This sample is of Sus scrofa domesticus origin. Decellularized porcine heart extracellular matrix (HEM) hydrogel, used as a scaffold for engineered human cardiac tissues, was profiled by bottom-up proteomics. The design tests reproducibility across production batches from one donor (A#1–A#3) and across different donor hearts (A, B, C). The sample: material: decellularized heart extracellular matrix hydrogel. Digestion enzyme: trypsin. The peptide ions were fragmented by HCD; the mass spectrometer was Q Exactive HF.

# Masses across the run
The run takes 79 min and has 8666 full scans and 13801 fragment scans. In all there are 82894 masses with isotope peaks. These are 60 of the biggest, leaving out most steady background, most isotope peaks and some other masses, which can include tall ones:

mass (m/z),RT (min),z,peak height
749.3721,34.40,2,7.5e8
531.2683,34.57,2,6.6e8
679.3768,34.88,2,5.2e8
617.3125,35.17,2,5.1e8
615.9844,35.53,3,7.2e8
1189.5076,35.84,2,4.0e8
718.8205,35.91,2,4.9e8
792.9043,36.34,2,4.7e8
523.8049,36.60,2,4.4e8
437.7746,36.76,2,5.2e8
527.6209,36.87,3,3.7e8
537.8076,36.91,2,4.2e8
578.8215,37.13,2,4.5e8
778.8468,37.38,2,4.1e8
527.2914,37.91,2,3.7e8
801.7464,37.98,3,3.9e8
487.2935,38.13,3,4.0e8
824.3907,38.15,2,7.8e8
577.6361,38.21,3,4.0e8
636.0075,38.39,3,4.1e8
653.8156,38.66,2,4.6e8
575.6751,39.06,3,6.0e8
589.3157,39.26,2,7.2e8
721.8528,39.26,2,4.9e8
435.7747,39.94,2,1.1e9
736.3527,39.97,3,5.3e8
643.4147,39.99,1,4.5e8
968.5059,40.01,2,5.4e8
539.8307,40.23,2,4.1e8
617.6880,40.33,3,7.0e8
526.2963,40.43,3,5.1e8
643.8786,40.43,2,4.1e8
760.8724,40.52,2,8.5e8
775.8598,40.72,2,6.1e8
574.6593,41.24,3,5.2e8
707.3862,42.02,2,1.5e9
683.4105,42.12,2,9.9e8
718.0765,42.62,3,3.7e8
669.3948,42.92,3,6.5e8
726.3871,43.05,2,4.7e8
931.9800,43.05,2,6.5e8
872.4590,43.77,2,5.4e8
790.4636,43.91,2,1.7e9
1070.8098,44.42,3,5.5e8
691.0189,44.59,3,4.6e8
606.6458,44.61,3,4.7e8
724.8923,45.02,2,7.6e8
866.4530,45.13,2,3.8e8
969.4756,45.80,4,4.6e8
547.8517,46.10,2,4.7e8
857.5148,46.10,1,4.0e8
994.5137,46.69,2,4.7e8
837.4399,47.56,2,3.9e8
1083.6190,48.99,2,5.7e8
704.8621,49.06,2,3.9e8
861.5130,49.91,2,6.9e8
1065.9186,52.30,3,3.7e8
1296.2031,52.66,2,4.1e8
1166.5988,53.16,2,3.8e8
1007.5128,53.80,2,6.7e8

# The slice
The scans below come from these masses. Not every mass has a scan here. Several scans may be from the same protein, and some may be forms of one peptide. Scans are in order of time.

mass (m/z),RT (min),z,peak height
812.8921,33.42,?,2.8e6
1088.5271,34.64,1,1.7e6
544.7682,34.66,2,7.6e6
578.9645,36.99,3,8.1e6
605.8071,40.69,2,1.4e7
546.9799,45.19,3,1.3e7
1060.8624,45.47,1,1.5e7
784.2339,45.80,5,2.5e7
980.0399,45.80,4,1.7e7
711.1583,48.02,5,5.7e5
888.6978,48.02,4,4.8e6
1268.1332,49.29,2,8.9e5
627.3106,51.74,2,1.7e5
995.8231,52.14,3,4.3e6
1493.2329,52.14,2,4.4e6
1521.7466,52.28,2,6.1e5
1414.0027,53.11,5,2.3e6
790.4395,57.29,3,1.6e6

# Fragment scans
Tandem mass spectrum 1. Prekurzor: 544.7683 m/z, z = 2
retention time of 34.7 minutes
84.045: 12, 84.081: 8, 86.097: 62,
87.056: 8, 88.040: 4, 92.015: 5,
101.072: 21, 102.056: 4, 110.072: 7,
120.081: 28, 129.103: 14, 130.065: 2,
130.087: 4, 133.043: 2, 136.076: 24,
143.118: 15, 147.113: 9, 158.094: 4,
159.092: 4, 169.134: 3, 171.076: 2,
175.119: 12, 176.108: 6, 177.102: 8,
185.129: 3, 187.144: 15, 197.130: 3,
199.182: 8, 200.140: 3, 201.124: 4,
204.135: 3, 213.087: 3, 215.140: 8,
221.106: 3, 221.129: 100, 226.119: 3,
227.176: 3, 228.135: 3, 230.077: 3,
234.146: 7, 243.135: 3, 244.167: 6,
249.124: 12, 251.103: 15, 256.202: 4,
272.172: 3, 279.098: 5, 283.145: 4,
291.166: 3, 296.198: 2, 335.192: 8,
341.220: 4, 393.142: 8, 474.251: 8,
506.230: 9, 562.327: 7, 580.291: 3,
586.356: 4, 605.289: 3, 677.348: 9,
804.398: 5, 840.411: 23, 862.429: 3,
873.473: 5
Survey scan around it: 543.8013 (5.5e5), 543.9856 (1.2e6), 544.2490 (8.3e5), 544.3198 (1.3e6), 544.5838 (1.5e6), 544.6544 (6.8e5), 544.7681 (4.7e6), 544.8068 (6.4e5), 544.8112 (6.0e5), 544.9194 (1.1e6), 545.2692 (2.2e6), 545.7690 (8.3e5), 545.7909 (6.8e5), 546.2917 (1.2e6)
Ranked matches: {"TFYDNLTSK": 0.99}
Source protein: 5'-nucleotidase, cytosolic IA (A0A4X1VW19)
Matched peaks:
m/z 221.129: a2
m/z 86.097: Imm-L/I
m/z 120.081: Imm-F
m/z 136.076: Imm-Y
m/z 840.411: y7
m/z 251.103: YD-CO internal
m/z 187.144: LT-CO internal
m/z 129.103: y1-H2O
m/z 249.124: b2
m/z 677.348: y6
m/z 147.113: y1
m/z 393.142: YDN internal
m/z 215.140: LT internal
m/z 87.056: Imm-N
m/z 335.192: y3
m/z 84.081: Imm-K-NH3
m/z 234.146: y2
m/z 279.098: YD internal
m/z 130.087: y1-NH3
m/z 88.040: Imm-D
m/z 197.130: LT-H2O internal
m/z 228.135: NL internal
m/z 230.077: DN internal
m/z 200.140: NL-CO internal

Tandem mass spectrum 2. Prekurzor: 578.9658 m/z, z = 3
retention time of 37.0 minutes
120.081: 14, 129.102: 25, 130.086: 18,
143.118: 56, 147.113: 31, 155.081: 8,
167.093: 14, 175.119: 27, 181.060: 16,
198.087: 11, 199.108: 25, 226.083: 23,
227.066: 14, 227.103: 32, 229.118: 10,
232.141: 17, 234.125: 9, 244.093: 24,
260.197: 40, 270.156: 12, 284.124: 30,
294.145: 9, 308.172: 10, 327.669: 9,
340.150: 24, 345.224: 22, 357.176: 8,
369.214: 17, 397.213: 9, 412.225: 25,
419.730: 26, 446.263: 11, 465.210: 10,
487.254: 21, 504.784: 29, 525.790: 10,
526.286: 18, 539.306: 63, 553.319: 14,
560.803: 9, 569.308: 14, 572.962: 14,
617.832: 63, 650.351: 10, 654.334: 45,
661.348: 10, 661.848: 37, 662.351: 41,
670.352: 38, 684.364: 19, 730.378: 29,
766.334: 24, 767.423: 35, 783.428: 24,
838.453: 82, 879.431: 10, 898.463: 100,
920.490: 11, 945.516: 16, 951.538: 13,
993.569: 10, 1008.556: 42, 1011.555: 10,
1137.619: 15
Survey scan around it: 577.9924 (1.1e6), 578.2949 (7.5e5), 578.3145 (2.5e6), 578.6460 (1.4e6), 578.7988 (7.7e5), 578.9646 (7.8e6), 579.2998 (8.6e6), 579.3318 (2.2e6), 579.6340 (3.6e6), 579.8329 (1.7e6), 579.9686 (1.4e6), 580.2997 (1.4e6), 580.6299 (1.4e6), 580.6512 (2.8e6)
Ranked matches: no reliable match

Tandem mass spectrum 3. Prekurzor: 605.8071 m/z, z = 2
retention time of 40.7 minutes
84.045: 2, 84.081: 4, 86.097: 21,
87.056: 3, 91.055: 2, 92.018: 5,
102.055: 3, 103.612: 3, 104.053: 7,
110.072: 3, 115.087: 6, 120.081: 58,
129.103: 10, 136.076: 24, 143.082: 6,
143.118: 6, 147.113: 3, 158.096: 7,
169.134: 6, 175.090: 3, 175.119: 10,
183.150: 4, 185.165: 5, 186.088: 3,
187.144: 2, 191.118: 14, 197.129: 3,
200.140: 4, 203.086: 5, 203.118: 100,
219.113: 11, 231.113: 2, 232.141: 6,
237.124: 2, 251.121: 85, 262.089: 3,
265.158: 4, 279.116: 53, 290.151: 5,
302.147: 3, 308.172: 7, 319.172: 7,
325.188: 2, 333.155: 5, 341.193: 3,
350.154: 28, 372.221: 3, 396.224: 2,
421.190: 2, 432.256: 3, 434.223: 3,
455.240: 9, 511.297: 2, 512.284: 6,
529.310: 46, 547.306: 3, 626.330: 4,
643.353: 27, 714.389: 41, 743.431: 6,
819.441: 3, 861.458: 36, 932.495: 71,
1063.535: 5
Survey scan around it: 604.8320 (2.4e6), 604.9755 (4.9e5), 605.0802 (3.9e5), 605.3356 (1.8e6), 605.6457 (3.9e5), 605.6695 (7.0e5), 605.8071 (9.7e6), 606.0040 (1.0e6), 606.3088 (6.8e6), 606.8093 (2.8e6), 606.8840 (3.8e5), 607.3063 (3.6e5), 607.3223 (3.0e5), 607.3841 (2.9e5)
Ranked matches: {"FMAFANPLSGR": 0.99}
Source protein: Myozenin 2 (A0A4X1V397)
Matched peaks:
m/z 251.121: a2
m/z 932.495: y9
m/z 120.081: Imm-F
m/z 279.116: b2
m/z 529.310: y5
m/z 714.389: y7
m/z 861.458: y8
m/z 350.154: b3
m/z 643.353: y6
m/z 86.097: Imm-L/I
m/z 191.118: AF-CO internal
m/z 219.113: AF internal
m/z 175.119: y1
m/z 319.172: y3
m/z 104.053: Imm-M
m/z 512.284: y5-NH3
m/z 232.141: y2
m/z 203.086: MA internal
m/z 333.155: FAN internal
m/z 1063.535: y10
m/z 290.151: AFA internal
m/z 265.158: y5²⁺
m/z 626.330: y6-NH3
m/z 175.090: MA-CO internal
m/z 432.256: y4
m/z 186.088: AN internal
m/z 87.056: Imm-N
m/z 302.147: y3-NH3
m/z 511.297: y5-H2O
m/z 325.188: NPL internal
m/z 421.190: MAFA internal
m/z 396.224: ANPL internal

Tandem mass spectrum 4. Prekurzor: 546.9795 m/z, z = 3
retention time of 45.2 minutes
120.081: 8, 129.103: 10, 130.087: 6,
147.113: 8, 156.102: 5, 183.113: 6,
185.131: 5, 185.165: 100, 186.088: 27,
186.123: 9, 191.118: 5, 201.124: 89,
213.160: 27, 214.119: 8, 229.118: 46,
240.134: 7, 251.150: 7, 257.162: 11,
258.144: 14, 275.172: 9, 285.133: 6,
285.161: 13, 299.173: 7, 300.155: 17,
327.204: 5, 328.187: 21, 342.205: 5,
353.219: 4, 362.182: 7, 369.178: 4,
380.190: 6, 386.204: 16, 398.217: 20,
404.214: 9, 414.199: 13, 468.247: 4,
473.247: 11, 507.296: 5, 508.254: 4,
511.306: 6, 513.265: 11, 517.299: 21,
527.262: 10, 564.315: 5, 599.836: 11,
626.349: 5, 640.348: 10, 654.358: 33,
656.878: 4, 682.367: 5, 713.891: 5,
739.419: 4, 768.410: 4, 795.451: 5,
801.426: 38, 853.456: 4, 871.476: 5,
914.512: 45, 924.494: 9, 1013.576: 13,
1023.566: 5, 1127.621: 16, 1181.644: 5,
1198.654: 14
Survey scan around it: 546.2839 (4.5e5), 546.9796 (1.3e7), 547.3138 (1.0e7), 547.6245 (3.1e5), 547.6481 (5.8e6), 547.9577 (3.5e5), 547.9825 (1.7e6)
Ranked matches: {"VLDIANVLFHLEQK": 0.99}
Source protein: Ryanodine receptor 2 (A0A4X1UPM2)
Matched peaks:
m/z 185.165: a2
m/z 201.124: LD-CO internal
m/z 229.118: LD internal
m/z 914.512: y7
m/z 801.426: y6
m/z 654.358: y5
m/z 186.088: AN internal
m/z 213.160: b2
m/z 517.299: y4
m/z 328.187: b3
m/z 398.217: LFH internal
m/z 300.155: DIA internal
m/z 386.204: y3-H2O
m/z 1127.621: y9
m/z 258.144: y2-NH3
m/z 1198.654: y10
m/z 1013.576: y8
m/z 414.199: DIAN internal
m/z 257.162: y2-H2O
m/z 599.836: y10²⁺
m/z 527.262: FHLE internal
m/z 129.103: y1-H2O
m/z 275.172: y2
m/z 404.214: y3
m/z 186.123: NV-CO internal
m/z 120.081: Imm-F
m/z 147.113: y1
m/z 214.119: NV internal
m/z 299.173: IAN internal
m/z 251.150: HL internal
m/z 511.306: LFHL internal
m/z 285.133: FH internal
m/z 130.087: y1-NH3
m/z 185.131: IA internal
m/z 713.891: y12²⁺
m/z 342.205: LDI internal
m/z 1181.644: y10-NH3
m/z 564.315: y9²⁺
m/z 507.296: y8²⁺
m/z 626.349: b6
m/z 327.204: NVL internal
m/z 508.254: HLEQ internal

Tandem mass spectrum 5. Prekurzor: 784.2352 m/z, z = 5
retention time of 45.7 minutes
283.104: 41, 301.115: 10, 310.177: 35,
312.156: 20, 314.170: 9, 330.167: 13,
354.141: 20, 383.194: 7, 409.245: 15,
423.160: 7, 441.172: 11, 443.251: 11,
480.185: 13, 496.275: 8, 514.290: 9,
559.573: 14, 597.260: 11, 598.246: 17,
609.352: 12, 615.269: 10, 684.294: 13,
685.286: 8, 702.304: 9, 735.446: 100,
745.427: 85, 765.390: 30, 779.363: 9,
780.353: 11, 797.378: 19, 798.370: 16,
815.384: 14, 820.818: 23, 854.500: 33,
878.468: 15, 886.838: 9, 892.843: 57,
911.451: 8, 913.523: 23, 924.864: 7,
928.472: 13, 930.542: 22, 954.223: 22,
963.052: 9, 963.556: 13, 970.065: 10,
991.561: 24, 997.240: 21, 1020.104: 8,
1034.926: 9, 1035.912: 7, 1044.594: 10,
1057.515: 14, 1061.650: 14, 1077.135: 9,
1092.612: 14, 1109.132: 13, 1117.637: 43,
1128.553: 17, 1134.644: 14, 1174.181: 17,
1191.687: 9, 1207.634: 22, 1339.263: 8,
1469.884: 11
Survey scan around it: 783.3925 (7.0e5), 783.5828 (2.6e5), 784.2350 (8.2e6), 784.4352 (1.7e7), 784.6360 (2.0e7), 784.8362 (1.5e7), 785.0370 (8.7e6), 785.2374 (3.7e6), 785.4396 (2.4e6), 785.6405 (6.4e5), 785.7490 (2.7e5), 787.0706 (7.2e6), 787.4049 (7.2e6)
Ranked matches: {"EGNASGVSLLEALDTILPPTRPTDKPLRLPLQDVYK": 0.90}
Source protein: Eukaryotic translation elongation factor 1 alpha 2 (EEF1A2, A0A8D0T428)
Matched peaks:
m/z 735.446: y12²⁺
m/z 745.427: y19³⁺
m/z 892.843: y23³⁺
m/z 1117.637: y19²⁺
m/z 283.104: b3-H2O
m/z 310.177: y2
m/z 854.500: y22³⁺
m/z 820.818: y21³⁺
m/z 954.223: y25³⁺
m/z 930.542: y24³⁺
m/z 997.240: y26³⁺
m/z 354.141: b4-H2O
m/z 312.156: LDT-H2O internal
m/z 797.378: b9-H2O
m/z 1128.553: b12
m/z 598.246: b7-NH3
m/z 1174.181: y20²⁺
m/z 798.370: b9-NH3
m/z 409.245: y3
m/z 815.384: b9
m/z 1057.515: b11
m/z 1134.644: y30³⁺
m/z 1109.132: y19-NH3²⁺
m/z 330.167: LDT internal
m/z 684.294: b8-H2O
m/z 928.472: b10
m/z 443.251: SLLE internal
m/z 597.260: b7-H2O
m/z 441.172: b5-H2O
m/z 1469.884: y12
m/z 970.065: y16²⁺
m/z 301.115: b3
m/z 615.269: b7
m/z 702.304: b8
m/z 314.170: LEA internal
m/z 1034.926: y27³⁺
m/z 685.286: b8-NH3
m/z 911.451: b10-NH3

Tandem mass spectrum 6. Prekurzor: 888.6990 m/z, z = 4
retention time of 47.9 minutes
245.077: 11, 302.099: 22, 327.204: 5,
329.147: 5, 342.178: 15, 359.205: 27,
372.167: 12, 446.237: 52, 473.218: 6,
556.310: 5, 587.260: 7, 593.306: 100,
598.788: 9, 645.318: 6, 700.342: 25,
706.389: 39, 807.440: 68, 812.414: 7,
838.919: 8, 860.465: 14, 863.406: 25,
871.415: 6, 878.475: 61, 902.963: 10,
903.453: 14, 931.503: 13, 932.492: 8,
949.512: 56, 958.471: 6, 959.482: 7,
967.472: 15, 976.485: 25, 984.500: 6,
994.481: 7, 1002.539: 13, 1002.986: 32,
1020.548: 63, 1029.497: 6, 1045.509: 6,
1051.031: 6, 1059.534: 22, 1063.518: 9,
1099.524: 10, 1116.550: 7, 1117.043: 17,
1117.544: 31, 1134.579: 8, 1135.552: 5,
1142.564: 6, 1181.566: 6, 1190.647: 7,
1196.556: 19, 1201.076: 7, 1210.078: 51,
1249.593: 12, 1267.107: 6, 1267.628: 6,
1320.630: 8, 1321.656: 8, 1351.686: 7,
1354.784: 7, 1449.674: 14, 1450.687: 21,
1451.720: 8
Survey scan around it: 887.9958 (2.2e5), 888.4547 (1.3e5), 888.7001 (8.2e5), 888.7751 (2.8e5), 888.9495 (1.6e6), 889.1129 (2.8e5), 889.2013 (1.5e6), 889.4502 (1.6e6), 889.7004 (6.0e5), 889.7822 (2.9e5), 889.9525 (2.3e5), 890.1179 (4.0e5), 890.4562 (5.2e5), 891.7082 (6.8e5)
Ranked matches: {"AYHTNLYLSADAEKVQEAIDEGIAAATIFSPSR": 0.99}
Source protein: 5'-nucleotidase, cytosolic IA (A0A4X1VW19)
Matched peaks:
m/z 593.306: y5
m/z 807.440: y7
m/z 1020.548: y10
m/z 878.475: y8
m/z 949.512: y9
m/z 446.237: y4
m/z 1210.078: b22²⁺
m/z 706.389: y6
m/z 1002.986: b18²⁺
m/z 1117.544: b10-NH3
m/z 359.205: y3
m/z 863.406: b7
m/z 976.485: b8
m/z 700.342: b6
m/z 1059.534: b19²⁺
m/z 302.099: DEG internal
m/z 1450.687: b13 iso1
m/z 1117.043: b20²⁺
m/z 967.472: b17²⁺
m/z 342.178: y3-NH3
m/z 1449.674: b13
m/z 860.465: y8-H2O
m/z 931.503: y9-H2O
m/z 1002.539: y10-H2O
m/z 1249.593: b11
m/z 372.167: b3
m/z 245.077: DE internal
m/z 1063.518: b9
m/z 838.919: b15²⁺
m/z 932.492: y9-NH3
m/z 1320.630: b12
m/z 1190.647: y12
m/z 1116.550: b10-H2O
m/z 959.482: b8-H2O iso1
m/z 1201.076: b22-H2O²⁺
m/z 587.260: b5
m/z 994.481: b18-NH3²⁺
m/z 958.471: b8-H2O
m/z 1045.509: b9-H2O
m/z 1181.566: b21²⁺
m/z 1051.031: b19-NH3²⁺
m/z 473.218: b4
m/z 645.318: b17³⁺
m/z 327.204: IAAA internal
m/z 329.147: QEA internal

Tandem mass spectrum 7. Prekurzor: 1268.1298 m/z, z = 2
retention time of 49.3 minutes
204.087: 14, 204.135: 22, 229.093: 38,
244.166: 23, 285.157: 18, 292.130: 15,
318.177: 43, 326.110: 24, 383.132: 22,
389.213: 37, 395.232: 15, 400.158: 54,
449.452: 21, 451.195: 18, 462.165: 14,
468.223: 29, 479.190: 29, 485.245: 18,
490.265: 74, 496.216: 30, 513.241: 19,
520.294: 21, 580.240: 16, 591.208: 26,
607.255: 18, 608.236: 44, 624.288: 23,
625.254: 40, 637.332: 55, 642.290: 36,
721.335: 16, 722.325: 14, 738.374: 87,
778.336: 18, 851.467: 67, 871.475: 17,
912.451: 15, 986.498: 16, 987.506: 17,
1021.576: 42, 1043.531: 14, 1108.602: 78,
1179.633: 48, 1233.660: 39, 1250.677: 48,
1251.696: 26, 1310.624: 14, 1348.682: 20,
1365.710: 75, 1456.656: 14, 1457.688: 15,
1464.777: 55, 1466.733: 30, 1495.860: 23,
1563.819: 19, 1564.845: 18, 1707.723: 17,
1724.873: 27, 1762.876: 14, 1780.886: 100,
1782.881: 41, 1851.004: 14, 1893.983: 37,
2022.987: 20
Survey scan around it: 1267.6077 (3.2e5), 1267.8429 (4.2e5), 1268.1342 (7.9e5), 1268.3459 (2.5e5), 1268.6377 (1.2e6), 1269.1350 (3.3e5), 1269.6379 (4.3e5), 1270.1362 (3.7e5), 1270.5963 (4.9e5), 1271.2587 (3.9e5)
Ranked matches: {"NNNGLEIGC(+57.02)VVDAASGLLTFTANGK": 0.99}
Source protein: Ryanodine receptor 2 (A0A4X1UPM2)
Matched peaks:
m/z 1780.886: y18
m/z 738.374: y7
m/z 1108.602: y11
m/z 1365.710: y14
m/z 490.265: y5
m/z 851.467: y8
m/z 637.332: y6
m/z 1464.777: y15
m/z 400.158: b4
m/z 1179.633: y12
m/z 1250.677: y13
m/z 318.177: y3
m/z 1021.576: y10
m/z 625.254: b6-NH3
m/z 1233.660: y13-NH3
m/z 229.093: b2
m/z 389.213: y4
m/z 1893.983: y19
m/z 642.290: b6
m/z 496.216: b5-NH3
m/z 326.110: b3-NH3
m/z 204.135: y2
m/z 383.132: b4-NH3
m/z 2022.987: y20
m/z 1348.682: y14-NH3
m/z 1563.819: y16
m/z 513.241: b5
m/z 285.157: NGL internal
m/z 485.245: a5
m/z 1762.876: y18-H2O

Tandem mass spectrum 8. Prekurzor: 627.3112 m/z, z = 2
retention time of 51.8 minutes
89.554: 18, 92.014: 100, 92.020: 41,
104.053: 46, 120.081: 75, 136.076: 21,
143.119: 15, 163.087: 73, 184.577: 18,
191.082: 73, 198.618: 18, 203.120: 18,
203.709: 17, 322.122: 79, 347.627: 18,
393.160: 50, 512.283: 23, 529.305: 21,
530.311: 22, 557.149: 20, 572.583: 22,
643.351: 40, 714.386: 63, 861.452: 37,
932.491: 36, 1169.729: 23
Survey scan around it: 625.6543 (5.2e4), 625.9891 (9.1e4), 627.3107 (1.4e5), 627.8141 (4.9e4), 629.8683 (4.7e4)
Against scan 3, this peptide measures about 43.01 Da heavier. The peaks in common include scan 3's y5, y6, y7, y8 and y9. Shifted by that mass: scan 3's b2 to 322.122, b3 to 393.160.
Ranked matches: {"(+43.01)-FMAFANPLSGR": 0.90}
Source protein: Myozenin 2 (A0A4X1V397)
Matched peaks:
m/z 322.122: b2
m/z 120.081: Imm-F
m/z 163.087: a1
m/z 191.082: b1
m/z 714.386: y7
m/z 393.160: b3
m/z 104.053: Imm-M
m/z 643.351: y6
m/z 861.452: y8
m/z 932.491: y9
m/z 512.283: y5-NH3
m/z 529.305: y5

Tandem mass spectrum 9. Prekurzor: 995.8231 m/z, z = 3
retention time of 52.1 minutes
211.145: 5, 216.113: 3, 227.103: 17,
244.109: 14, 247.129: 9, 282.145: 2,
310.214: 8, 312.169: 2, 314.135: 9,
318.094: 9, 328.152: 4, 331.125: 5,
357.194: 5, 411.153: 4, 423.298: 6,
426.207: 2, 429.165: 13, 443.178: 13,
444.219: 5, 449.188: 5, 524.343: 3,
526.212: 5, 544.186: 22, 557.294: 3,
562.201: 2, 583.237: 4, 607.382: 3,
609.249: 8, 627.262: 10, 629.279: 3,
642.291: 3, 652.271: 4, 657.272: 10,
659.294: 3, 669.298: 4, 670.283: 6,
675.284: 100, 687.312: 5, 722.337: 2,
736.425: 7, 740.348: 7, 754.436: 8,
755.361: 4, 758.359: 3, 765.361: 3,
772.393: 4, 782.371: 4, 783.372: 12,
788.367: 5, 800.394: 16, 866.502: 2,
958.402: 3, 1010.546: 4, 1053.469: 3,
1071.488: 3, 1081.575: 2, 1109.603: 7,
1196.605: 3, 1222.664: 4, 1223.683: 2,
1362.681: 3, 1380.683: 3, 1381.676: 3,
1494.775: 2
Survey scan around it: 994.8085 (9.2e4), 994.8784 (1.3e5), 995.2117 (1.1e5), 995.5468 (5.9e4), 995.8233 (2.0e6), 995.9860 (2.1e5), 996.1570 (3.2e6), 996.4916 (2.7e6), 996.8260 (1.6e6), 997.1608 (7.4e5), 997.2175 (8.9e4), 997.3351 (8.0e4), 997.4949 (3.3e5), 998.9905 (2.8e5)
Ranked matches: {"GWISENIPIVITTEPTEDTTIPESDDL": 0.90}
Source protein: Myozenin 2 (A0A4X1V397)
Matched peaks:
m/z 675.284: y6
m/z 544.186: PESDD internal
m/z 227.103: EP internal
m/z 800.394: b7
m/z 244.109: b2
m/z 443.178: PTED internal
m/z 429.165: PESD internal
m/z 783.372: b7-NH3
m/z 657.272: y6-H2O
m/z 314.135: PES internal
m/z 318.094: SDD internal
m/z 247.129: y2
m/z 310.214: PIV internal
m/z 1109.603: b10
m/z 670.283: b6-NH3
m/z 423.298: IPIV internal
m/z 687.312: b6
m/z 357.194: b3
m/z 211.145: IP internal
m/z 331.125: SEN internal
m/z 449.188: y4
m/z 788.367: y7
m/z 669.298: b6-H2O
m/z 328.152: TEP internal
m/z 216.113: a2
m/z 524.343: PIVIT internal

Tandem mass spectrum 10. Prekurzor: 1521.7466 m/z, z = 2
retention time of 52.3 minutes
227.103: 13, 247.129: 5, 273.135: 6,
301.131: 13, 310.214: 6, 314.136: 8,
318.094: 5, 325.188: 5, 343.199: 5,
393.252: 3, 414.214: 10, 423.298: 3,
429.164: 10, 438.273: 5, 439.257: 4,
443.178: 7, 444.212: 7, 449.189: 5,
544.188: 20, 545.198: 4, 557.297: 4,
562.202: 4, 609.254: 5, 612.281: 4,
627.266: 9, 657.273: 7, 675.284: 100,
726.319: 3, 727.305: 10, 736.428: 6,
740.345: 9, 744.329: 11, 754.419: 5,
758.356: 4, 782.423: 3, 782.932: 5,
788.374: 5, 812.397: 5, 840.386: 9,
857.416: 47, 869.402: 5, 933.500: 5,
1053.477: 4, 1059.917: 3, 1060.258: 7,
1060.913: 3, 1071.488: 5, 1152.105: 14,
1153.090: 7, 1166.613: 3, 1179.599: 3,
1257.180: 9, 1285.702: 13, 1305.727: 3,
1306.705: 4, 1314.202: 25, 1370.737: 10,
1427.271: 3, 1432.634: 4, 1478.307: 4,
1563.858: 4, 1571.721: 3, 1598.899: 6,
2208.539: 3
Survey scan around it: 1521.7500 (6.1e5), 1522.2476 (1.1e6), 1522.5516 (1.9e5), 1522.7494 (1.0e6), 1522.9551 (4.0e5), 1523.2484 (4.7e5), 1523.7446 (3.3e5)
Ranked matches: {"(+57.02)-GWISENIPIVITTEPTEDTTIPESDDL": 0.40}
Source protein: Myozenin 2 (A0A4X1V397), if the peptide is right
Matched peaks:
m/z 675.284: y6
m/z 857.416: b7
m/z 544.188: PESDD internal
m/z 227.103: EP internal
m/z 301.131: b2
m/z 744.329: b6
m/z 414.214: b3
m/z 727.305: b6-NH3
m/z 429.164: PESD internal
m/z 840.386: b7-NH3
m/z 314.136: PES internal
m/z 443.178: PTED internal
m/z 444.212: ISEN internal
m/z 657.273: y6-H2O
m/z 273.135: a2
m/z 310.214: PIV internal
m/z 318.094: SDD internal
m/z 449.189: y4
m/z 788.374: y7
m/z 247.129: y2
m/z 325.188: NIP internal
m/z 438.273: NIPI internal
m/z 612.281: b5-H2O
m/z 1432.634: y13
m/z 726.319: b6-H2O
m/z 423.298: IPIV internal
m/z 1166.613: b10

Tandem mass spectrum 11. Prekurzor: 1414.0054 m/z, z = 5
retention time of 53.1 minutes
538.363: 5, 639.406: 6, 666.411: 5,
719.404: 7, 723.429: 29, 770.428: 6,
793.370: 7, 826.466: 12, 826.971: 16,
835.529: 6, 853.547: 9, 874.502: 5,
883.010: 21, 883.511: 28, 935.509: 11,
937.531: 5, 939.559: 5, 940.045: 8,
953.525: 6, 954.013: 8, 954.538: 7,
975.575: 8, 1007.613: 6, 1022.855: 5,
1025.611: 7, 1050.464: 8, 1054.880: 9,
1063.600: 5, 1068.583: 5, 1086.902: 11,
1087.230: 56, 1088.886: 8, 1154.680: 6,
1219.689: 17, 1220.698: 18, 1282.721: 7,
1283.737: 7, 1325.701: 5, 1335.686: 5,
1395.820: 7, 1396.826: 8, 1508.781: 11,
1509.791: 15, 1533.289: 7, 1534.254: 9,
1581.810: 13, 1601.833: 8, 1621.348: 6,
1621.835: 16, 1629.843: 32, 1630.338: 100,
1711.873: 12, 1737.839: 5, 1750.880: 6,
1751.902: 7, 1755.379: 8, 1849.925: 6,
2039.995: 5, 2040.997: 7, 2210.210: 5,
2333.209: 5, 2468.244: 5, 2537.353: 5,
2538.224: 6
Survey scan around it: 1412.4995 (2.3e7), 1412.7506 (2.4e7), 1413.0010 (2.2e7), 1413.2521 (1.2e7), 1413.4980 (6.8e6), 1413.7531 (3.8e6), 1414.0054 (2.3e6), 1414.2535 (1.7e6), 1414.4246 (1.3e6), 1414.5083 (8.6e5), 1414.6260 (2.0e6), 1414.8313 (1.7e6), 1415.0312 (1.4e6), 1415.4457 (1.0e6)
Ranked matches: no peptide assigned

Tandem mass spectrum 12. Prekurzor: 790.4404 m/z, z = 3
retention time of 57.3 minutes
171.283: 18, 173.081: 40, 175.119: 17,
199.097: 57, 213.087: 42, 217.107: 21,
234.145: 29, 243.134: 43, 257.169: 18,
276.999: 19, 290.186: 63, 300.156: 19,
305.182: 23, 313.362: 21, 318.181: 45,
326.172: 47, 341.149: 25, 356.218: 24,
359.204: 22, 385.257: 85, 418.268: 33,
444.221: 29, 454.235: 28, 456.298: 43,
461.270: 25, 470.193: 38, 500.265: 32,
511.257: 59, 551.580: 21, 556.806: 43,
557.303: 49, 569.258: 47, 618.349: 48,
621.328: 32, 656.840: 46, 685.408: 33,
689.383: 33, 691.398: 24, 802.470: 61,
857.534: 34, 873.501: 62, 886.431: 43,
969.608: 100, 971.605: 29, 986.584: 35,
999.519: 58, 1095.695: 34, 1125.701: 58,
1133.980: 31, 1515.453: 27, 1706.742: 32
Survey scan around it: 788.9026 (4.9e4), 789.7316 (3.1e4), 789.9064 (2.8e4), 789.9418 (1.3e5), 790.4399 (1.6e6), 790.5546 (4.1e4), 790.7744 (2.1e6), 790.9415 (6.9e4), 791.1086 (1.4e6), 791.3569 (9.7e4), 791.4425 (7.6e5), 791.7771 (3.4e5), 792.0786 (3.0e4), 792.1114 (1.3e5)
Ranked matches: {"(+57.02)-IFPDQEVLLEAALALAAEIASK": 0.60}
Source protein: Delta(3,5)-Delta(2,4)-dienoyl-CoA isomerase, mitochondrial (A0A8D1XL17), if the peptide is right
Matched peaks:
m/z 290.186: a2
m/z 873.501: y9
m/z 802.470: y8
m/z 999.519: b8
m/z 618.349: y6
m/z 569.258: PDQEV internal
m/z 318.181: b2
m/z 886.431: b7
m/z 986.584: y10
m/z 689.383: y7
m/z 418.268: y4
m/z 234.145: y2
m/z 356.218: LLE internal
m/z 305.182: y3

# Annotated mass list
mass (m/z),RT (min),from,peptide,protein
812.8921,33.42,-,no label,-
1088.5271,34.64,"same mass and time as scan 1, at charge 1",TFYDNLTSK,"5'-nucleotidase, cytosolic IA (A0A4X1VW19)"
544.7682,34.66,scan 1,TFYDNLTSK,"5'-nucleotidase, cytosolic IA (A0A4X1VW19)"
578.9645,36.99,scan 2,no label,-
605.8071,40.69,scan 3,FMAFANPLSGR,Myozenin 2 (A0A4X1V397)
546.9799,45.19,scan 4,VLDIANVLFHLEQK,Ryanodine receptor 2 (A0A4X1UPM2)
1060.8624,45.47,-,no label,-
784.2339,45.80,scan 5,EGNASGVSLLEALDTILPPTRPTDKPLRLPLQDVYK,EEF1A2
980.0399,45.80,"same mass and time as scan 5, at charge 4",EGNASGVSLLEALDTILPPTRPTDKPLRLPLQDVYK,EEF1A2
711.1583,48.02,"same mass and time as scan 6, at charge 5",AYHTNLYLSADAEKVQEAIDEGIAAATIFSPSR,"5'-nucleotidase, cytosolic IA (A0A4X1VW19)"
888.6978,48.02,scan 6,AYHTNLYLSADAEKVQEAIDEGIAAATIFSPSR,"5'-nucleotidase, cytosolic IA (A0A4X1VW19)"
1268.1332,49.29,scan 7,NNNGLEIGC(+57.02)VVDAASGLLTFTANGK,Ryanodine receptor 2 (A0A4X1UPM2)
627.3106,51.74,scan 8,(+43.01)-FMAFANPLSGR,Myozenin 2 (A0A4X1V397)
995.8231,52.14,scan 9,GWISENIPIVITTEPTEDTTIPESDDL,Myozenin 2 (A0A4X1V397)
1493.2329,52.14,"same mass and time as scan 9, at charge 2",GWISENIPIVITTEPTEDTTIPESDDL,Myozenin 2 (A0A4X1V397)
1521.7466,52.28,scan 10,(+57.02)-GWISENIPIVITTEPTEDTTIPESDDL (only a guess),"Myozenin 2 (A0A4X1V397), if the peptide is right"
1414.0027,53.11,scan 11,no label,-
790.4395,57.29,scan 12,(+57.02)-IFPDQEVLLEAALALAAEIASK (uncertain),"Delta(3,5)-Delta(2,4)-dienoyl-CoA isomerase, mitochondrial (A0A8D1XL17), if the peptide is right"

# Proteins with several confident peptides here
- Scans 1 and 6: 2 peptides of 5'-nucleotidase, cytosolic IA (A0A4X1VW19). These scans cover residues 207-215 and 340-372 of its 543 residues.
- Scans 3, 8 and 9: 2 peptides of Myozenin 2 (A0A4X1V397). These scans cover residues 230-240 and 249-275 of its 275 residues. Scan 10 may belong here too.
- Scans 4 and 7: 2 peptides of Ryanodine receptor 2 (A0A4X1UPM2). These scans cover residues 1501-1525 and 3552-3565 of its 4967 residues.